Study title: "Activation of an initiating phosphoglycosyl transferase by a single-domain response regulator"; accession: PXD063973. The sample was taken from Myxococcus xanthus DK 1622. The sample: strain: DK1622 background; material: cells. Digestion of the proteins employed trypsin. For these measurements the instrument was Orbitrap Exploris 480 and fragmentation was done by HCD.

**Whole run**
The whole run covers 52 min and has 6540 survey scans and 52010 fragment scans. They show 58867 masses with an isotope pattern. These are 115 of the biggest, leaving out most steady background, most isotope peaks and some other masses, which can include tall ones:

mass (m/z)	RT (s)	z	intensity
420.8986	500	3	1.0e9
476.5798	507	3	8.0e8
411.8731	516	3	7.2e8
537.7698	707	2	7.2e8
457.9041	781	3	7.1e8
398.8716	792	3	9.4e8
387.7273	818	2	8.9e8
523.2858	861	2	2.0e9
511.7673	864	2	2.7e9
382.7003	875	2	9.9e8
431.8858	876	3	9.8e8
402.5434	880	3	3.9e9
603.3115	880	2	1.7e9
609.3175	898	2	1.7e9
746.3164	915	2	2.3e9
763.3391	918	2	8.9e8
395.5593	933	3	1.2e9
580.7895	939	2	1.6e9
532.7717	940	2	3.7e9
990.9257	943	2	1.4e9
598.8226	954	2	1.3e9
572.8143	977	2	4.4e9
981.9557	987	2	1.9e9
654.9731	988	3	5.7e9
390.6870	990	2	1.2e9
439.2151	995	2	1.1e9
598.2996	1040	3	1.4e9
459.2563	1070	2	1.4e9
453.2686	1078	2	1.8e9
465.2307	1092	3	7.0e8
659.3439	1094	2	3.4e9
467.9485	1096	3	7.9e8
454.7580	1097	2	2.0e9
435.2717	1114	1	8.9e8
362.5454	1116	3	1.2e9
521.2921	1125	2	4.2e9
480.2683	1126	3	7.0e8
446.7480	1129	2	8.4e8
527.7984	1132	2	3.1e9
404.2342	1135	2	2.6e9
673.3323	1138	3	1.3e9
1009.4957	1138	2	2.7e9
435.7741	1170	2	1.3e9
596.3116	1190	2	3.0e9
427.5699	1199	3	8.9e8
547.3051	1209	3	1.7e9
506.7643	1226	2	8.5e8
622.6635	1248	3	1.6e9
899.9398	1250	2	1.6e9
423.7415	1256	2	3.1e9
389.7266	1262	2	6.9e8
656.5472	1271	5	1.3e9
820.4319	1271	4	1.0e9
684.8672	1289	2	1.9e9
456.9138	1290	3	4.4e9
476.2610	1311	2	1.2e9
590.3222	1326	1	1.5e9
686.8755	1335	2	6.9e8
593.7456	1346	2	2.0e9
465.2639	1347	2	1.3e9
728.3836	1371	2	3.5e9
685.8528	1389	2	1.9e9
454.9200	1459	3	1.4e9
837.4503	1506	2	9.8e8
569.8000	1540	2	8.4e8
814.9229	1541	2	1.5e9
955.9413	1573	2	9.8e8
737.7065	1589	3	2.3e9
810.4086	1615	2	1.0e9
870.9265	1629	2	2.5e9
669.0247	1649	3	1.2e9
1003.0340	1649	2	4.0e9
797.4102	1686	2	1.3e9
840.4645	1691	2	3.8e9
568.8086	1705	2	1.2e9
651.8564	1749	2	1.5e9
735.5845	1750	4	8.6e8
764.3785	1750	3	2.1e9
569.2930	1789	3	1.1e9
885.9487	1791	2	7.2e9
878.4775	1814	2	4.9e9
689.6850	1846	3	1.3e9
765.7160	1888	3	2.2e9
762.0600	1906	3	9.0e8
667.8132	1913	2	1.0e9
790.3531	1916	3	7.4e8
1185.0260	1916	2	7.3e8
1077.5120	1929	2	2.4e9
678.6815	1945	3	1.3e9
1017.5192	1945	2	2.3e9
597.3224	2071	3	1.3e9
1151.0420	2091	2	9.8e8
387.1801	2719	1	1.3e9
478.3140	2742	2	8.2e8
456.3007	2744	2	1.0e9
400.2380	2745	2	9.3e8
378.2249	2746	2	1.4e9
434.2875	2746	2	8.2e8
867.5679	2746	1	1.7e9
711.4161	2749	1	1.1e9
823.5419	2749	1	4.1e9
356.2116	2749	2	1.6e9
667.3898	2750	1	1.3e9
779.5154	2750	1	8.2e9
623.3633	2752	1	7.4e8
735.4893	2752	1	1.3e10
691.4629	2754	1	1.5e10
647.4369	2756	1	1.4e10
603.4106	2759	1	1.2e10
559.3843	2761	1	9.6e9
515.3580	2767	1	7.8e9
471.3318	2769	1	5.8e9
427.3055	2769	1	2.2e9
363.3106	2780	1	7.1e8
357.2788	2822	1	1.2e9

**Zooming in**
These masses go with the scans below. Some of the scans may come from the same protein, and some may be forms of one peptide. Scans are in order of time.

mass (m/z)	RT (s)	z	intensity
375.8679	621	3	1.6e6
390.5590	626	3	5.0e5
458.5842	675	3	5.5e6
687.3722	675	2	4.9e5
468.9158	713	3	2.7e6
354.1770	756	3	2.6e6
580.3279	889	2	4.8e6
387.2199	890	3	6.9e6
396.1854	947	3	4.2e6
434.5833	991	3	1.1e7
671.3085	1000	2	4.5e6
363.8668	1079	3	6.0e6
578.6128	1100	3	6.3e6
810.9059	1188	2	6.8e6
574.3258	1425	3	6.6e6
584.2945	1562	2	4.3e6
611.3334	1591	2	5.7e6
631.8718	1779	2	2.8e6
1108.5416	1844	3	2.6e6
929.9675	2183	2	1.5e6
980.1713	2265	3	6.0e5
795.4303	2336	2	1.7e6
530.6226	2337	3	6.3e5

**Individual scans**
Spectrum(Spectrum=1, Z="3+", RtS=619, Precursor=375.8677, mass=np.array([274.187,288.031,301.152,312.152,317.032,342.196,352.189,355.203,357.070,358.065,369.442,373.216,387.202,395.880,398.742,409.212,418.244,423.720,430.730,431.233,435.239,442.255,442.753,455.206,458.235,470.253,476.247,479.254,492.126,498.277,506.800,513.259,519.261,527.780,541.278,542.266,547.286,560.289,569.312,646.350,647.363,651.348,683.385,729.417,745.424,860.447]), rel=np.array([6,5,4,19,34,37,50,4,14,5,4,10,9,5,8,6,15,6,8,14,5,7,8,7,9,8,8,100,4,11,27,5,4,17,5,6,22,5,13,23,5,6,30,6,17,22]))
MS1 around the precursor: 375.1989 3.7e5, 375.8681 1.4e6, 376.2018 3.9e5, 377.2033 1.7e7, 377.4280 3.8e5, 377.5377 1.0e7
Matched peaks: {"418.24": "y(3)+ +KDR", "547.29": "y(4)+ +E", "646.35": "y(5)+ +V", "745.42": "y(6)+ +V", "373.22": "y(6)++", "860.45": "y(7)+ +D", "430.73": "y(7)++", "479.25": "y(8)++ +P", "527.78": "y(9)++ +P", "352.19": "y(9)+++", "476.25": "b(9)++", "470.25": "y(8)-H2O++", "519.26": "y(9)-NH3++", "409.21": "int(PPDV)"}
Interpretation: APPDVVEKDR
Estimated confidence: 99%

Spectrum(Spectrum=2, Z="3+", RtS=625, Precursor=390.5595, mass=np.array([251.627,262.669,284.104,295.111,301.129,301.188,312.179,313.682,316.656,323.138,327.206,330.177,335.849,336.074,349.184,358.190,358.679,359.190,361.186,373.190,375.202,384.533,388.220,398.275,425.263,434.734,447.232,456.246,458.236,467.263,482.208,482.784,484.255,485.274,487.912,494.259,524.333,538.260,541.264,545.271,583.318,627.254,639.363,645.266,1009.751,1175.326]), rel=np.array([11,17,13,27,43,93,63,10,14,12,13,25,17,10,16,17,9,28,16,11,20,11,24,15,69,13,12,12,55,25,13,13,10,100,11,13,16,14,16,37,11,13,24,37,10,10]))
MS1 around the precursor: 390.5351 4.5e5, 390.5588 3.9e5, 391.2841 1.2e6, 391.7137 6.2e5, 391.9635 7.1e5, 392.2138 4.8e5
Matched peaks: {"361.19": "y(3)+ +DAR", "458.24": "y(4)+ +P", "545.27": "y(5)+ +S", "398.28": "b(4)+"}
Interpretation: VKAVVQSPDAR
Estimated confidence: 70%
Alternative assignments: none of these (confidence 30%)

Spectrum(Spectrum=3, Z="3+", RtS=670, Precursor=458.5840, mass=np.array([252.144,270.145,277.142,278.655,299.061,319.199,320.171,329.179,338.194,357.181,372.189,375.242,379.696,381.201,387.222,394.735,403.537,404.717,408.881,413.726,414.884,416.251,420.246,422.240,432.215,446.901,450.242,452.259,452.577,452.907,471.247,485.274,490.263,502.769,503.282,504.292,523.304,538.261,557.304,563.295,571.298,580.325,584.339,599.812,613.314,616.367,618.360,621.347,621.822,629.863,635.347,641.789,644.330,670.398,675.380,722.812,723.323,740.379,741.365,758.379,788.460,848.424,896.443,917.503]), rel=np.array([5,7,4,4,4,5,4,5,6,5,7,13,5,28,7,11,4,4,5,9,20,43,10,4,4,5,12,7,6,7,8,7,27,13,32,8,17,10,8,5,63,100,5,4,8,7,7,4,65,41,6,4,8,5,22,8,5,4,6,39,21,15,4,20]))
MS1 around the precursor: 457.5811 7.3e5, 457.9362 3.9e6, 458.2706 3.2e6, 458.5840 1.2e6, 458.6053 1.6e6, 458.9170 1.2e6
Matched peaks: {"319.20": "y(3)+ +ATK", "416.25": "y(4)+ +P", "503.28": "y(5)+ +S", "252.14": "y(5)++", "616.37": "y(6)+ +L", "557.30": "b(5)+", "644.33": "b(6)+ +S", "758.38": "b(7)+ +N", "379.70": "b(7)++", "485.27": "y(5)-H2O+", "571.30": "y(11)-H2O++", "452.58": "precursor-H2O+++", "452.91": "precursor-NH3+++", "270.15": "int(PAT)"}
Interpretation: TIRGESNLSPATK
Estimated confidence: 99%
Further peaks fit a co-eluting peptide: LVNKELGKDVTR, charge 3, m/z 457.94; its peaks: y(4)+ 490.26, b(5)+ 584.34, y(5)+ 618.36, y(6)+ 675.38, y(7)+ 788.46, y(8)+ 917.50

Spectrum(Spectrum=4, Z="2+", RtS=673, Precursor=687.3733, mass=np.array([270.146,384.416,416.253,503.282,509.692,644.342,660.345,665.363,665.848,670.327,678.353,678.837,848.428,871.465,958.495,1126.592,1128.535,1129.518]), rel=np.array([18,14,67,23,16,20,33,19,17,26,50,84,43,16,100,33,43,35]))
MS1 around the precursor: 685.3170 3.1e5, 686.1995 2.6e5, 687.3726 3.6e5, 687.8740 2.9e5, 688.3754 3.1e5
The same neutral mass as scan 3, at another charge and at about the same time. Shared peaks include that scan's b(6)+, y(4)+ and y(5)+.
Matched peaks: {"416.25": "y(4)+", "503.28": "y(5)+ +S", "644.34": "b(6)+", "871.47": "b(8)+ +NL", "958.50": "b(9)+ +S", "1126.59": "b(11)+ +PA", "270.15": "int(PAT)"}
Interpretation: TIRGESNLSPATK
Estimated confidence: 90%

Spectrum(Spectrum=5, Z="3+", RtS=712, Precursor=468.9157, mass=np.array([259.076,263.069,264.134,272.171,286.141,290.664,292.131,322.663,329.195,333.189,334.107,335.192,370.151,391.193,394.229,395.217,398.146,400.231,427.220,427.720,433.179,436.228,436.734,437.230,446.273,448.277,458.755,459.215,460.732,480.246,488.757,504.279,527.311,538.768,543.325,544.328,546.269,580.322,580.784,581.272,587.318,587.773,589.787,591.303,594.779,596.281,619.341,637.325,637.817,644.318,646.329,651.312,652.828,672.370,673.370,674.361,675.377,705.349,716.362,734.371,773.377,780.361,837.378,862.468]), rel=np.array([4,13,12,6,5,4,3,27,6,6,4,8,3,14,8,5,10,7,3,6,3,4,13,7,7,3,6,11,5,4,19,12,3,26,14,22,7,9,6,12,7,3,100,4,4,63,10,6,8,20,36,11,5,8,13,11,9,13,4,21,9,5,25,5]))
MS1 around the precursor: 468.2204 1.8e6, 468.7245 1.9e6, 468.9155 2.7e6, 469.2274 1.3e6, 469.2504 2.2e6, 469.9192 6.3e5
Matched peaks: {"335.19": "y(3)+ +STK", "448.28": "y(4)+ +L", "619.34": "y(6)+ +GN", "734.37": "y(7)+ +D", "862.47": "y(8)+ +K", "488.76": "y(9)++ +N", "546.27": "y(10)++ +D", "589.79": "y(11)++ +S", "646.33": "y(12)++ +L", "716.36": "y(7)-H2O+", "480.25": "y(9)-NH3++", "580.78": "y(11)-H2O++", "581.27": "y(11)-NH3++", "637.33": "y(12)-H2O++", "637.82": "y(12)-NH3++"}
Interpretation: LLSDNKDGNLSTK
Estimated confidence: 99%
Further peaks fit a co-eluting peptide: VGEM[Oxidation]ISER, charge 2, m/z 468.73; its peaks: b(3)+ 286.14, y(3)+ 391.19, b(4)+ 433.18, y(4)+ 504.28, y(5)+ 651.31, y(6)+ 780.36, y(7)+ 837.38

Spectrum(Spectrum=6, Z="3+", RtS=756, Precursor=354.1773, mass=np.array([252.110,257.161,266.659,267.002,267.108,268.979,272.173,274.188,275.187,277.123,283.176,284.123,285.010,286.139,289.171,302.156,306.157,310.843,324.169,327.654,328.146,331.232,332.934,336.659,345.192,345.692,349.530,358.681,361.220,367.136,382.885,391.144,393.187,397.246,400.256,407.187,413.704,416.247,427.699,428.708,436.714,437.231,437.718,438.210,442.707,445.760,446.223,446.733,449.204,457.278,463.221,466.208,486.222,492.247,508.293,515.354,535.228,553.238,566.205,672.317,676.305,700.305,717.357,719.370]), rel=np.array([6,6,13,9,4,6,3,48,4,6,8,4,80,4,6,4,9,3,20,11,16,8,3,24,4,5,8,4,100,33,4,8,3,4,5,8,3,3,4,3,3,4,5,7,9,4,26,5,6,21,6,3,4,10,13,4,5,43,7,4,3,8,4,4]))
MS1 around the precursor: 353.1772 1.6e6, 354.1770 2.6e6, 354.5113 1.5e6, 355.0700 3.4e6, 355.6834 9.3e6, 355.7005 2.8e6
Matched peaks: {"274.19": "y(2)+ +VR", "361.22": "y(3)+ +S", "508.29": "y(4)+ +F", "324.17": "b(3)+ +SVH", "438.21": "b(5)+ +GG", "553.24": "b(6)+ +D", "277.12": "b(6)++", "700.31": "b(7)+ +F", "257.16": "y(2)-NH3+", "428.71": "y(8)-H2O++", "306.16": "b(3)-H2O+", "535.23": "b(6)-H2O+", "252.11": "int(HGG)", "367.14": "int(HGGD)", "449.20": "int(DFSV)"}
Interpretation: SVHGGDFSVR
Estimated confidence: 99%

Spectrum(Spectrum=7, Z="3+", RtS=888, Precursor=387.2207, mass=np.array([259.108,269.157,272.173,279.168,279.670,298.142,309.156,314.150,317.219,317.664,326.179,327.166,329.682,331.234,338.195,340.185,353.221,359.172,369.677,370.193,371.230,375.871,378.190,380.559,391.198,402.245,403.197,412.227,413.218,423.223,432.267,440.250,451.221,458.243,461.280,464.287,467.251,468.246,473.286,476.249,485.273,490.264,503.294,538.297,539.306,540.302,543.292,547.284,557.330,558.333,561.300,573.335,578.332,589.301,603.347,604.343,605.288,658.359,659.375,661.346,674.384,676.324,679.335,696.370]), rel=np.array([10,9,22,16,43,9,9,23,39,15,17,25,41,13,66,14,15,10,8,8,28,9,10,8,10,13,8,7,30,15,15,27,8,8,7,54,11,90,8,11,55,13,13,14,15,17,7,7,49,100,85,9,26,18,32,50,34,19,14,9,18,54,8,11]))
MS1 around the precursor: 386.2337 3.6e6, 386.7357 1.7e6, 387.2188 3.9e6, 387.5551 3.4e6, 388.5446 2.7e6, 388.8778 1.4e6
Matched peaks: {"317.22": "y(3)+ +VAK", "464.29": "y(4)+ +F", "578.33": "y(5)+ +N", "338.20": "y(6)++ +P", "371.23": "b(3)+ +KLE", "485.27": "b(4)+ +N", "696.37": "b(6)+ +PN", "561.30": "y(5)-NH3+", "658.36": "y(6)-NH3+", "329.68": "y(6)-NH3++", "451.22": "y(8)-NH3++", "353.22": "b(3)-H2O+", "468.25": "b(4)-NH3+", "413.22": "b(7)-H2O++", "359.17": "int(PNF)", "458.24": "int(PNFV)"}
Interpretation: KLENPNFVAK
Estimated confidence: 99%

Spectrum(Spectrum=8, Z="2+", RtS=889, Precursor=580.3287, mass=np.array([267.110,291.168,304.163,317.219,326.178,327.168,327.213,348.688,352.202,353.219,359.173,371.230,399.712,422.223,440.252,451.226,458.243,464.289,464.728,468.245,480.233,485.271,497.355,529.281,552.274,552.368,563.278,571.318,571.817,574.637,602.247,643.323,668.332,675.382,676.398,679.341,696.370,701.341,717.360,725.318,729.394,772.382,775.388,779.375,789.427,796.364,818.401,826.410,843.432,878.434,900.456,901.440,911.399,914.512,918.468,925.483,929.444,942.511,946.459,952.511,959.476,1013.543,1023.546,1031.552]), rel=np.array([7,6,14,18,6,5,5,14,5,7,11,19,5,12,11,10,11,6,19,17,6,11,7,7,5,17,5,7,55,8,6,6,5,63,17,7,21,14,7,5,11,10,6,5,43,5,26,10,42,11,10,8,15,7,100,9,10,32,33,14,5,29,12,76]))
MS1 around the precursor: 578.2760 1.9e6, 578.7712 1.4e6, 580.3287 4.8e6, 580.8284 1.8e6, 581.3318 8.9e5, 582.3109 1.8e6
The same neutral mass as scan 7, in a different charge state and at about the same time. The peaks in common include scan 7's b(3)+, b(4)+, b(6)+, y(3)+ and y(4)+.
Matched peaks: {"317.22": "y(3)+ +VAK", "464.29": "y(4)+ +F", "675.38": "y(6)+ +PN", "789.43": "y(7)+ +N", "918.47": "y(8)+ +E", "1031.55": "y(9)+ +L", "371.23": "b(3)+ +KLE", "485.27": "b(4)+ +N", "696.37": "b(6)+ +PN", "348.69": "b(6)++", "843.43": "b(7)+ +F", "422.22": "b(7)++", "942.51": "b(8)+ +V", "1013.54": "b(9)+ +A", "900.46": "y(8)-H2O+", "901.44": "y(8)-NH3+", "451.23": "y(8)-NH3++", "353.22": "b(3)-H2O+", "468.25": "b(4)-NH3+", "679.34": "b(6)-NH3+", "826.41": "b(7)-NH3+", "925.48": "b(8)-NH3+", "914.51": "a(8)+", "571.32": "precursor-H2O++", "571.82": "precursor-NH3++", "359.17": "int(PNF)", "458.24": "int(PNFV)", "529.28": "int(PNFVA)"}
Interpretation: KLENPNFVAK
Estimated confidence: 99%

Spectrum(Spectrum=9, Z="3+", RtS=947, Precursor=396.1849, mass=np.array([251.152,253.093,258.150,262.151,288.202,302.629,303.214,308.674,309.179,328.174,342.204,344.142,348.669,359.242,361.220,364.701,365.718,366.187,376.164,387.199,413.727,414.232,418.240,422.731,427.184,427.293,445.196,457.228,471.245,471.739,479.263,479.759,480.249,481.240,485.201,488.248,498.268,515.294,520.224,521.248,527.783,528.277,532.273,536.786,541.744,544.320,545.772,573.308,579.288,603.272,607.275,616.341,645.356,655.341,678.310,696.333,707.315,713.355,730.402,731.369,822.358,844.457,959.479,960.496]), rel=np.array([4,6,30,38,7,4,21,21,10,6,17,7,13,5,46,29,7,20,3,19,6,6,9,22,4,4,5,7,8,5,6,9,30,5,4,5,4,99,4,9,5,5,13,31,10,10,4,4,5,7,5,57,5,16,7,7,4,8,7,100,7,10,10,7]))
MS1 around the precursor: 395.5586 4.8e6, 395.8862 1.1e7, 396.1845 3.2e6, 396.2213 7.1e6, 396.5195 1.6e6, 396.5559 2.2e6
Matched peaks: {"262.15": "y(2)+ +SR", "361.22": "y(3)+ +V", "521.25": "y(4)+ +C[Carbamidomethyl]", "822.36": "y(6)+ +DW"}
Interpretation: NIHDWC[Carbamidomethyl]VSR
Estimated confidence: 90%
Further peaks fit a co-eluting peptide: IIDINTPDRK, charge 3, m/z 395.56; its peaks: y(2)+ 303.21, b(3)+ 342.20, y(3)+ 418.24, y(4)+ 515.29, y(5)+ 616.34

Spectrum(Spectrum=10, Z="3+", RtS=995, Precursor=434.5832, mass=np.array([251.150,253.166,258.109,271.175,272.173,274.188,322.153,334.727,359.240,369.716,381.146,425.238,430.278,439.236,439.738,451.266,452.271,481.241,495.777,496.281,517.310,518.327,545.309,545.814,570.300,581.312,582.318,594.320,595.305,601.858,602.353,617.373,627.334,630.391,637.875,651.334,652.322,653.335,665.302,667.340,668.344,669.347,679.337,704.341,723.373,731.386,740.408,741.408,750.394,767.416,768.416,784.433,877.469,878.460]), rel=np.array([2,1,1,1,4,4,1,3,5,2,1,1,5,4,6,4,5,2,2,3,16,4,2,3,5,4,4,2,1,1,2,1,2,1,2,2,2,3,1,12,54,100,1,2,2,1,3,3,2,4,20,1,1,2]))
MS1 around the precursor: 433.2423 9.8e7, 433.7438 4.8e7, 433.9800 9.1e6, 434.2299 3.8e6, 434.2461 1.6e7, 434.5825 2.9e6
Matched peaks: none made
Interpretation: no peptide assigned
Seems to contain ions of: IRQGDTLSAIAR, charge 3, m/z 434.25; its peaks: y(3)+ 359.24, y(4)+ 430.28, y(5)+ 517.31, b(5)+ 570.30, y(6)+ 630.39, b(7)+ 784.43

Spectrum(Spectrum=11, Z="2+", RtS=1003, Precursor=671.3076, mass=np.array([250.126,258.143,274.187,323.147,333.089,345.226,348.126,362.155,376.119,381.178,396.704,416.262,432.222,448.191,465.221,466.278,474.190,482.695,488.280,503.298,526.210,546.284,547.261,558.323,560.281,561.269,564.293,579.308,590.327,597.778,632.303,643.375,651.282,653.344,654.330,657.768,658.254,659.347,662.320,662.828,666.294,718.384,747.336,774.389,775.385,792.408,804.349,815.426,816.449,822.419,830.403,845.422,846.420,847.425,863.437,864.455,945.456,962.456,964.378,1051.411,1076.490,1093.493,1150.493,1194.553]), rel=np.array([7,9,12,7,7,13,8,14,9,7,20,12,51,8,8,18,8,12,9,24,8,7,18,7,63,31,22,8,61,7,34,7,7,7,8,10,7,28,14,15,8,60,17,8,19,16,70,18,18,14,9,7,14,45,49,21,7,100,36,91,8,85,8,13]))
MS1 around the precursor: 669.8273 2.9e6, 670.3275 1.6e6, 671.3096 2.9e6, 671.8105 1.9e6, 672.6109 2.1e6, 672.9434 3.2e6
Matched peaks: {"274.19": "y(2)+ +VR", "345.23": "y(3)+ +A", "416.26": "y(4)+ +A", "503.30": "y(5)+ +S", "590.33": "y(6)+ +S", "718.38": "y(7)+ +Q", "847.43": "y(8)+ +E", "962.46": "y(9)+ +D", "1093.49": "y(10)+ +M", "547.26": "y(10)++", "1194.55": "y(11)+ +T", "597.78": "y(11)++", "830.40": "y(8)-NH3+", "362.16": "b(3)-H2O+", "1051.41": "b(10)-NH3+", "1150.49": "b(11)-NH3+", "348.13": "int(TMD)", "376.12": "int(MDE)"}
Interpretation: FTMDEQSSAAVR
Estimated confidence: 99%

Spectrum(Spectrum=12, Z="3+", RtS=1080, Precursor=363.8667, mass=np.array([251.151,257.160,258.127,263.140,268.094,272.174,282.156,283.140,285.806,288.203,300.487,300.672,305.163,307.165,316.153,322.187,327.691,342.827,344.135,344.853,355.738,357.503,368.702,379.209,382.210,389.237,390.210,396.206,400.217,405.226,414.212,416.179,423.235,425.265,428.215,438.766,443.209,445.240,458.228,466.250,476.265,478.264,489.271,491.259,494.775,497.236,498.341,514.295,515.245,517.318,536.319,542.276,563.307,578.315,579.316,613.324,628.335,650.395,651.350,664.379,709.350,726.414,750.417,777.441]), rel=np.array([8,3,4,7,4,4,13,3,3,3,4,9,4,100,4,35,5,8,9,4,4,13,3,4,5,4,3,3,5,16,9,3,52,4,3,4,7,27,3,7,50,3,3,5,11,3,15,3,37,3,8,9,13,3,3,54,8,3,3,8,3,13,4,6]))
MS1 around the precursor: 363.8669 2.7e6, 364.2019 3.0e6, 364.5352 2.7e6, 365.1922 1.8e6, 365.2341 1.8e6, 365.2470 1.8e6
Matched peaks: {"405.23": "y(3)+ +MVR", "476.27": "y(4)+ +A", "613.32": "y(5)+ +H", "307.17": "y(5)++", "726.41": "y(6)+ +L", "445.24": "y(7)++ +Y", "494.78": "y(8)++ +V", "257.16": "y(2)-NH3+", "322.19": "int(LHA)", "414.21": "int(YLH)"}
Interpretation: TVYLHAMVR
Estimated confidence: 99%

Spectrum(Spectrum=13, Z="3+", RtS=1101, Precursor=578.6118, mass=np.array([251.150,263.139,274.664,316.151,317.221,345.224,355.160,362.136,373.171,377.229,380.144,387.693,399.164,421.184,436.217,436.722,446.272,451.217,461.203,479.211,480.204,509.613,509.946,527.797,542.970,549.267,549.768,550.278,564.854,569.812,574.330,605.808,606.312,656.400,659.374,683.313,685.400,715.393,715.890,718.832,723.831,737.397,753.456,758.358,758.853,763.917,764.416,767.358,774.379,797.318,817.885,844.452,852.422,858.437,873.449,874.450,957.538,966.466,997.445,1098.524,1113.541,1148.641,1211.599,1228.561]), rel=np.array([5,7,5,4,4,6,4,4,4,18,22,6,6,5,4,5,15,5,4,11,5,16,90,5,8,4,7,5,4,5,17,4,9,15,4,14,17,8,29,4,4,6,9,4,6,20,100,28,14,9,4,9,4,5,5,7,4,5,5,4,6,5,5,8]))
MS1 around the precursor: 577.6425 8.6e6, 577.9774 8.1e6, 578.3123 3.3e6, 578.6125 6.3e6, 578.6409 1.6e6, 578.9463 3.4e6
Matched peaks: {"345.22": "y(3)+ +GLR", "446.27": "y(4)+ +T", "574.33": "y(5)+ +Q", "737.40": "y(6)+ +Y", "852.42": "y(7)+ +D", "966.47": "y(8)+ +N", "1113.54": "y(9)+ +F", "1228.56": "y(10)+ +D", "683.31": "y(11)++ +H", "718.83": "y(12)++ +A", "767.36": "y(13)++ +P", "817.89": "y(14)++ +T", "997.45": "b(9)+", "758.36": "y(13)-H2O++", "758.85": "y(13)-NH3++"}
Interpretation: VTPAHDFNDYQTGLR
Estimated confidence: 99%

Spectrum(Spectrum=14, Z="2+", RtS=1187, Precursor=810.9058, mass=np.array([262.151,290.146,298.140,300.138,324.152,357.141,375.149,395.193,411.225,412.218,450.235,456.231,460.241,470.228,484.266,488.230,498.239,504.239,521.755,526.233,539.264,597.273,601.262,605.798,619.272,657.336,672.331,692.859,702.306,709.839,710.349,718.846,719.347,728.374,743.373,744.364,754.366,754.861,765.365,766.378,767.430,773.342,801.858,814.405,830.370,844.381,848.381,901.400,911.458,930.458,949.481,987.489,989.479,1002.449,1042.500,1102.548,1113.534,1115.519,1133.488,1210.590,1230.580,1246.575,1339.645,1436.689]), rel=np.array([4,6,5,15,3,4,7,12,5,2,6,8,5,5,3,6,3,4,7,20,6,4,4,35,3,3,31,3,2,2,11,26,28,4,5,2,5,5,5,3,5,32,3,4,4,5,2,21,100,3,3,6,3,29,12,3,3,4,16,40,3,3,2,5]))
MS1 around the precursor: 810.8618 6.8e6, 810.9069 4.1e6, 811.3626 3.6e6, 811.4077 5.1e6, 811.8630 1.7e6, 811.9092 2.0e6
Matched peaks: {"262.15": "y(2)+ +SR", "672.33": "y(6)+", "743.37": "y(7)+ +A", "814.41": "y(8)+ +A", "911.46": "y(9)+ +P", "456.23": "y(9)++", "1042.50": "y(10)+ +M", "521.76": "y(10)++", "1113.53": "y(11)+ +A", "1210.59": "y(12)+ +P", "605.80": "y(12)++", "1339.65": "y(13)+ +E", "1436.69": "y(14)+ +P", "718.85": "y(14)++", "754.37": "y(15)++ +A", "411.23": "b(4)+", "710.35": "b(7)+ +PAM", "949.48": "b(10)+ +PAA", "709.84": "y(14)-H2O++", "298.14": "int(APE)", "300.14": "int(PAM)", "395.19": "int(APEP)", "526.23": "int(PEPAM)", "539.26": "int(PAMPAA)", "719.35": "y(14)++ isotope", "754.86": "y(15)++ isotope"}
Interpretation: IAPEPAMPAAPPSESR
Estimated confidence: 99%
Further peaks fit a co-eluting peptide: TGTDLMTGAPGDVDDR, charge 2, m/z 810.86; its peaks: y(2)+ 290.15, b(4)+ 375.15, y(4)+ 504.24, b(6)+ 619.27, y(7)+ 773.34, y(8)+ 844.38, b(9)+ 848.38, y(9)+ 901.40, y(10)+ 1002.45, y(11)+ 1133.49, y(12)+ 1246.58

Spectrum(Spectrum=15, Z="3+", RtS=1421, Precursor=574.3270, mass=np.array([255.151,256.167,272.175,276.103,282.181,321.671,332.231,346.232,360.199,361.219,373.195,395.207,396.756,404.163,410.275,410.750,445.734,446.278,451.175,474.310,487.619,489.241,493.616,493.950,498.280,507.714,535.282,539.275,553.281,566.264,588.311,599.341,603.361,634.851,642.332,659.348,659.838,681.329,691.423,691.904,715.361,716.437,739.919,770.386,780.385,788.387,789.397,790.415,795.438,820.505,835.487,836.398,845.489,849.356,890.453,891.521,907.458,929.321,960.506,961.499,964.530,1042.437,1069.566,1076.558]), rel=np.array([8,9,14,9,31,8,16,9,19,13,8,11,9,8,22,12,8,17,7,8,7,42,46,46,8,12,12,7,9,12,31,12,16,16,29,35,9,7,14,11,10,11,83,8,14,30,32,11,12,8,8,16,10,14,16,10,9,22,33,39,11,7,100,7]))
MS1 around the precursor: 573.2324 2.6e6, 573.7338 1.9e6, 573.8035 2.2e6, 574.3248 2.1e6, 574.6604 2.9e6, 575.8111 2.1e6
Matched peaks: {"360.20": "y(3)+ +QGR", "489.24": "y(4)+ +E", "588.31": "y(5)+ +V", "659.35": "y(6)+ +A", "788.39": "y(7)+ +E", "1069.57": "y(10)+ +PAI", "535.28": "y(10)++", "634.85": "y(12)++ +AK", "739.92": "y(14)++ +PL", "493.62": "y(14)+++", "410.75": "b(8)++", "770.39": "y(7)-H2O+", "795.44": "y(15)-H2O++", "282.18": "int(PLA)", "410.28": "int(PLAK)", "493.95": "y(14)+++ isotope"}
Interpretation: IEPLAKPAIEAVEQGR
Estimated confidence: 99%

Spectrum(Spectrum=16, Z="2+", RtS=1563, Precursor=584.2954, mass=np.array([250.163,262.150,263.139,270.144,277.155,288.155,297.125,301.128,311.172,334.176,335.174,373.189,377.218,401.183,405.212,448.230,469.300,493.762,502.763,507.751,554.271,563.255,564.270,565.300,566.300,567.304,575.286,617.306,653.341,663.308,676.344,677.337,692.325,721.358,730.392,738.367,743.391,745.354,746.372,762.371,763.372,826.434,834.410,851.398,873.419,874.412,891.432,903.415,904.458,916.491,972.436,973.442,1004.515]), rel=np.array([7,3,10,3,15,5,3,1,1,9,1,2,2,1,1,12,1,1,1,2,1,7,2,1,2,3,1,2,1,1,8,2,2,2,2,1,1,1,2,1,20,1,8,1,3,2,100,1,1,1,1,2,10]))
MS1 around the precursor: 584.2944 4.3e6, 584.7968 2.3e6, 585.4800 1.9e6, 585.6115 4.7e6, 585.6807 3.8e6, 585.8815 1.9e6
Matched peaks: {"262.15": "y(2)+ +SR", "448.23": "y(3)+ +W", "563.26": "y(4)+ +D", "676.34": "y(5)+ +L", "763.37": "y(6)+ +S", "834.41": "y(7)+ +A", "891.43": "y(8)+ +G", "1004.52": "y(9)+ +L", "502.76": "y(9)++", "277.16": "b(2)+ +YL", "334.18": "b(3)+ +G", "405.21": "b(4)+ +A", "373.19": "y(6)-H2O++", "873.42": "y(8)-H2O+", "874.41": "y(8)-NH3+", "377.22": "a(4)+", "575.29": "precursor-H2O++"}
Interpretation: YLGASLDWSR
Estimated confidence: 99%

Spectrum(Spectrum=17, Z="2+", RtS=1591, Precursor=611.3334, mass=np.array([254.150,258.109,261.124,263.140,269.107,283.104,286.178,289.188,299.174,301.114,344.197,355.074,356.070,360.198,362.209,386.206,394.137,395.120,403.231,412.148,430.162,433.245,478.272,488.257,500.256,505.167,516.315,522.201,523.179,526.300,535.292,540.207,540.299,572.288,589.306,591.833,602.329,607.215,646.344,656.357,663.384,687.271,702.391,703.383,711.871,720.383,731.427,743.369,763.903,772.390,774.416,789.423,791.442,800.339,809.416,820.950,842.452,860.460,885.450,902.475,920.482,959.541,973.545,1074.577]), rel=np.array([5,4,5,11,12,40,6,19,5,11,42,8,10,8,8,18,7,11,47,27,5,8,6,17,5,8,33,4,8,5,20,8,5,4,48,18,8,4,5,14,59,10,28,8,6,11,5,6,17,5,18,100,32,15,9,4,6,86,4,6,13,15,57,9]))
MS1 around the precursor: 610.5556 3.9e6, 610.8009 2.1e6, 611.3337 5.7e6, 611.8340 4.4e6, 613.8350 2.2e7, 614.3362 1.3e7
Matched peaks: {"360.20": "y(3)+ +QGR", "488.26": "y(4)+ +Q", "589.31": "y(5)+ +T", "702.39": "y(6)+ +L", "789.42": "y(7)+ +S", "860.46": "y(8)+ +A", "973.55": "y(9)+ +L", "362.21": "b(3)+ +FTL", "433.25": "b(4)+ +A", "772.39": "y(7)-NH3+", "386.21": "y(7)-H2O++", "842.45": "y(8)-H2O+", "478.27": "y(9)-H2O++", "344.20": "b(3)-H2O+", "602.33": "precursor-H2O++", "286.18": "int(TLA)"}
Interpretation: FTLASLTQQGR
Estimated confidence: 99%

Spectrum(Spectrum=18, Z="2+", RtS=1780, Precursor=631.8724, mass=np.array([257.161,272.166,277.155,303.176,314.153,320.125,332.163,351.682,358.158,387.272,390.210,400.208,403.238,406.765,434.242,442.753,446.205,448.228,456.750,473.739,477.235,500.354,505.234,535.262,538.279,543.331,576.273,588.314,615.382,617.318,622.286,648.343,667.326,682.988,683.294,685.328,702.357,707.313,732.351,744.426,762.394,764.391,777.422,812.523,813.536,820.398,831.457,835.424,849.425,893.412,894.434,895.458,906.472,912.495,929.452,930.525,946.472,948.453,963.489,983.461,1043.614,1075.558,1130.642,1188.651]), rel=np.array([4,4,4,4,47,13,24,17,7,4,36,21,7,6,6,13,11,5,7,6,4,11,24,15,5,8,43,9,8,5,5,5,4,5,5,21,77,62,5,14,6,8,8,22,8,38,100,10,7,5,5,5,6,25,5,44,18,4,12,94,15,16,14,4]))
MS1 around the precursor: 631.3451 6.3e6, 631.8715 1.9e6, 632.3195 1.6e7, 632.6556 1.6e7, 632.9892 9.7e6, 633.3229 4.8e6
Matched peaks: {"812.52": "y(8)+", "406.77": "y(8)++", "320.13": "b(3)-H2O+"}
Interpretation: YSSLPIIAVTAK
Estimated confidence: 60%
Alternative assignments: none of these (confidence 40%)

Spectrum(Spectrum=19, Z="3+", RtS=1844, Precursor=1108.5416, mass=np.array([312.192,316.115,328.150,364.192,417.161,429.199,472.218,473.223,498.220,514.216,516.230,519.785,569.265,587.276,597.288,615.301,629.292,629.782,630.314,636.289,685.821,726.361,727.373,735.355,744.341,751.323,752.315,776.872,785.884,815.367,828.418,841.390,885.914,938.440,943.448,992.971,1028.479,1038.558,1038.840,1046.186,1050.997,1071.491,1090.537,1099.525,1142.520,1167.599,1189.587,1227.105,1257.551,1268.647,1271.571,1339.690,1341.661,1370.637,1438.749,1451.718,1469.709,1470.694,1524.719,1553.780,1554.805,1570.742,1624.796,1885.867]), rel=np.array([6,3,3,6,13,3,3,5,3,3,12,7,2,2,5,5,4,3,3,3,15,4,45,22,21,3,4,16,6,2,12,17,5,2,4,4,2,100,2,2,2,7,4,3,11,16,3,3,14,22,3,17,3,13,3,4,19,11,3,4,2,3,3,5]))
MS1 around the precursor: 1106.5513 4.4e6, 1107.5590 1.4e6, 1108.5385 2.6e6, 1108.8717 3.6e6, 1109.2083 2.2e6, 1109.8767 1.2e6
Matched peaks: {"630.31": "y(6)+", "727.37": "y(7)+ +P", "364.19": "y(7)++", "828.42": "y(8)+ +T", "1038.56": "y(10)+ +PI", "519.79": "y(10)++", "1167.60": "y(11)+ +E", "1268.65": "y(12)+ +T", "1339.69": "y(13)+ +A", "1438.75": "y(14)+ +V", "1553.78": "y(15)+ +D", "1624.80": "y(16)+ +A", "429.20": "b(4)+", "516.23": "b(5)+ +S", "615.30": "b(6)+ +V", "744.34": "b(7)+ +E", "841.39": "b(8)+ +P", "1071.49": "b(10)+ +TE", "1142.52": "b(11)+ +A", "1257.55": "b(12)+ +D", "1370.64": "b(13)+ +I", "1469.71": "b(14)+ +V", "1570.74": "b(15)+ +T", "1885.87": "b(18)+ +EAD", "498.22": "b(5)-H2O+", "597.29": "b(6)-H2O+", "1451.72": "b(14)-H2O+", "312.19": "int(PIT)", "316.12": "int(EAD)", "328.15": "int(PTE)", "417.16": "int(TEAD)", "514.22": "int(PTEAD)"}
Interpretation: TPTESVEPTEADIVTEADVATEPITPPESAAR
Estimated confidence: 98%

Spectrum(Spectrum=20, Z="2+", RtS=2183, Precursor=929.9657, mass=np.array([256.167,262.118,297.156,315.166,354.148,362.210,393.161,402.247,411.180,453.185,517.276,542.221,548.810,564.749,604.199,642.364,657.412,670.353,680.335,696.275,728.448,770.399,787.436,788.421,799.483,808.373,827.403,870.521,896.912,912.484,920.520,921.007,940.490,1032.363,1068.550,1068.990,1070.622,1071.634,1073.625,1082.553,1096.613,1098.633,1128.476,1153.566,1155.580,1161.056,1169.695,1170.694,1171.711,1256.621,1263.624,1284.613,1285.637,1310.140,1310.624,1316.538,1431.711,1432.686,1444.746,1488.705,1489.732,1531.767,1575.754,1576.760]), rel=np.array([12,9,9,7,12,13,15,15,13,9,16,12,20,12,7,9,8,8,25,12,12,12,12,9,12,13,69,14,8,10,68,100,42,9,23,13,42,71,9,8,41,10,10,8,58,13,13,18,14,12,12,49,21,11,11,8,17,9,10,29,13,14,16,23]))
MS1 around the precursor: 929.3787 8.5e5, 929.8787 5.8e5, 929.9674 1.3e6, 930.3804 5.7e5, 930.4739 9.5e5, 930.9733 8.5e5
Matched peaks: {"402.25": "y(3)+ +NLR", "517.28": "y(4)+ +D", "680.34": "y(5)+ +Y", "827.40": "y(6)+ +F", "940.49": "y(7)+ +I", "1068.55": "y(8)+ +Q", "1155.58": "y(9)+ +S", "1284.61": "y(10)+ +E", "1431.71": "y(11)+ +F", "1488.71": "y(12)+ +G", "1575.75": "y(13)+ +S", "315.17": "int(GLSG)", "1576.76": "y(13)+ isotope"}
Interpretation: LGLSGFESQIFYDNLR
Estimated confidence: 99%

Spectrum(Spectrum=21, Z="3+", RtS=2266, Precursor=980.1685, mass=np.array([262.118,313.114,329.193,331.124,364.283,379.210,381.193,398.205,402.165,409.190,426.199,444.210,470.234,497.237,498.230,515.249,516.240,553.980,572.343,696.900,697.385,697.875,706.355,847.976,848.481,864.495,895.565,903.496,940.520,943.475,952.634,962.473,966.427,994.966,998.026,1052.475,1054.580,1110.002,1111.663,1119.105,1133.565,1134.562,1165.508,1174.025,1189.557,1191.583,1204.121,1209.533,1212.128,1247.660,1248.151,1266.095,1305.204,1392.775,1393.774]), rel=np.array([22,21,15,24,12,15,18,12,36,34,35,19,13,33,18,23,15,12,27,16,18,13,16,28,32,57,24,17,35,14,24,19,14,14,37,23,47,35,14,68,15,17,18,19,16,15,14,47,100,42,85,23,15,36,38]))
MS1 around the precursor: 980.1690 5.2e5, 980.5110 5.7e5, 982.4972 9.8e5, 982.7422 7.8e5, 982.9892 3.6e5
Matched peaks: {"329.19": "y(3)+ +GPR", "864.50": "y(8)+", "847.98": "y(15)++", "940.52": "y(17)++ +GQ", "998.03": "y(18)++ +D", "1054.58": "y(19)++ +L", "1119.11": "y(20)++ +E", "1212.13": "y(21)++ +W", "1247.66": "y(22)++ +A", "331.12": "b(4)+", "444.21": "b(5)+ +L", "515.25": "b(6)+ +A", "903.50": "y(16)-NH3++", "313.11": "b(4)-H2O+", "426.20": "b(5)-H2O+", "497.24": "b(6)-H2O+", "848.48": "y(15)++ isotope"}
Interpretation: N[Deamidated]GGTLAWELDGQPYLTLKDPVPLEGPR picked at isotope +1
Estimated confidence: 90%

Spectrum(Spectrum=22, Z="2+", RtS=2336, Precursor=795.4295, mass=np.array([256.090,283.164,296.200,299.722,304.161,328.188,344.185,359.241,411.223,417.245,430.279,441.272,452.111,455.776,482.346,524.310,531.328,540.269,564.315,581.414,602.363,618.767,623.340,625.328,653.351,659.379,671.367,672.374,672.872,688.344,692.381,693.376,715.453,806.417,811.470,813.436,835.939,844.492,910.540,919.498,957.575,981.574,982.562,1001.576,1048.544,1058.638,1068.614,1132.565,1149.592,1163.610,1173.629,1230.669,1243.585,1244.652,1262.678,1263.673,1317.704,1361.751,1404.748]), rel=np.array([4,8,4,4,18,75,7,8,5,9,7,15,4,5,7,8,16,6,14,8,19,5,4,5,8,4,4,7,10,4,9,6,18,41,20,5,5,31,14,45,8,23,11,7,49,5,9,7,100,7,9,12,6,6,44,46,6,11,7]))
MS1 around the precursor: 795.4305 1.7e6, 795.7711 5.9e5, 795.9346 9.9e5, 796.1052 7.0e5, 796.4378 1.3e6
Matched peaks: {"304.16": "y(2)+ +ER", "417.25": "y(3)+ +I", "564.32": "y(4)+ +F", "692.38": "y(5)+ +Q", "806.42": "y(6)+ +N", "919.50": "y(7)+ +L", "1048.54": "y(8)+ +E", "1149.59": "y(9)+ +T", "1262.68": "y(10)+ +L", "1361.75": "y(11)+ +V", "328.19": "b(3)+ +DIV", "441.27": "b(4)+ +L", "671.37": "b(6)+ +TE", "1173.63": "b(10)+", "1132.57": "y(9)-NH3+", "1244.65": "y(10)-H2O+", "672.37": "y(11)-H2O++", "672.87": "y(11)-NH3++", "524.31": "b(5)-H2O+", "653.35": "b(6)-H2O+", "344.19": "int(LTE)", "1263.67": "y(10)+ isotope"}
Interpretation: DIVLTELNQFIER
Estimated confidence: 99%
Further peaks fit a co-eluting peptide: RVLIVDDVASSGDTLELATALAR, charge 3, m/z 795.77; its peaks: y(3)+ 359.24, y(4)+ 430.28, b(4)+ 482.35, y(5)+ 531.33, b(5)+ 581.41, y(6)+ 602.36, y(7)+ 715.45, b(7)+ 811.47, y(8)+ 844.49, b(8)+ 910.54, y(9)+ 957.58, b(9)+ 981.57, b(10)+ 1068.61, y(12)+ 1230.67, y(13)+ 1317.70

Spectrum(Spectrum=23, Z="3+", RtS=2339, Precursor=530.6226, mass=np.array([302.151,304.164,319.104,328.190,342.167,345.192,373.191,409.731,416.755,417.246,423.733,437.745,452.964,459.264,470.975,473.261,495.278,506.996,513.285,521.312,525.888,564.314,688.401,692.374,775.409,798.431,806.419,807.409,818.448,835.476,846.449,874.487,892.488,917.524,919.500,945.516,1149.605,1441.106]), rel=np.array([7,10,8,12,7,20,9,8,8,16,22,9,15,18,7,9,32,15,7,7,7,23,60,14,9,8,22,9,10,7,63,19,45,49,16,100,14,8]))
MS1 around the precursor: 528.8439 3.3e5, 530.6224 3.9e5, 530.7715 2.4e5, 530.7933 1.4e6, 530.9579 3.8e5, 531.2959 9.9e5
Same neutral mass as scan 22, at another charge and at about the same time. Recurring here: scan 22's b(3)+, y(2)+, y(3)+, y(4)+, y(5)+, y(6)+, y(7)+ and y(9)+.
Matched peaks: {"304.16": "y(2)+ +ER", "417.25": "y(3)+ +I", "564.31": "y(4)+ +F", "692.37": "y(5)+ +Q", "806.42": "y(6)+ +N", "919.50": "y(7)+ +L", "1149.61": "y(9)+ +TE", "328.19": "b(3)+ +DIV"}
Interpretation: DIVLTELNQFIER
Estimated confidence: 99%

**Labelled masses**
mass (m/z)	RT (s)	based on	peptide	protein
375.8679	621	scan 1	APPDVVEKDR	valS
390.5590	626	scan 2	VKAVVQSPDAR (uncertain)	valS, if the peptide is right
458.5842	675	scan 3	TIRGESNLSPATK	valS
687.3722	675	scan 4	TIRGESNLSPATK	valS
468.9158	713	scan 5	LLSDNKDGNLSTK	histidine kinase (Q1CXM1)
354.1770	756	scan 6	SVHGGDFSVR	histidine kinase (Q1CXM1)
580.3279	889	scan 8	KLENPNFVAK	valS
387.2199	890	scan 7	KLENPNFVAK	valS
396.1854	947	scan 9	NIHDWC[Carbamidomethyl]VSR	valS
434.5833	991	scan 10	no label	-
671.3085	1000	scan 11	FTMDEQSSAAVR	valS
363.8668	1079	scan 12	TVYLHAMVR	valS
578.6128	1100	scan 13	VTPAHDFNDYQTGLR	valS
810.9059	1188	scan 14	IAPEPAMPAAPPSESR	valS
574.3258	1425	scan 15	IEPLAKPAIEAVEQGR	valS
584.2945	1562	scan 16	YLGASLDWSR	valS
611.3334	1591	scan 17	FTLASLTQQGR	valS
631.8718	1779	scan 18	YSSLPIIAVTAK (uncertain)	histidine kinase (Q1CXM1), if the peptide is right
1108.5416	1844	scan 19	TPTESVEPTEADIVTEADVATEPITPPESAAR	valS
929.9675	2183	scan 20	LGLSGFESQIFYDNLR	Farnesoic acid O-methyl transferase domain-containing protein (Q1D019)
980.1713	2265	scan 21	N[Deamidated]GGTLAWELDGQPYLTLKDPVPLEGPR picked at isotope +1	Farnesoic acid O-methyl transferase domain-containing protein (Q1D019)
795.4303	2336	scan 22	DIVLTELNQFIER	histidine kinase (Q1CXM1)
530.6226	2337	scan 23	DIVLTELNQFIER	histidine kinase (Q1CXM1)

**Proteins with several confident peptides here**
- Scans 1, 3, 4, 7, 8, 9, 11, 12, 13, 14, 15, 16, 17 and 19: 12 peptides of Valine--tRNA ligase (valS, Q1D3Z2). These scans cover residues 137-146, 149-160, 279-293, 369-384, 402-410, 541-549, 600-610, 792-804, 892-911 and 931-978 of its 1306 residues. Scan 2 may belong here too.
- Scans 5, 6, 22 and 23: 3 peptides of histidine kinase (MXAN_6735, Q1CXM1). These scans cover residues 104-113, 1798-1810 and 1849-1861 of its 2478 residues. Scan 18 may belong here too.
- Scans 20 and 21: 2 peptides of Farnesoic acid O-methyl transferase domain-containing protein (MXAN_5867, Q1D019). These scans cover residues 256-271 and 427-453 of its 478 residues.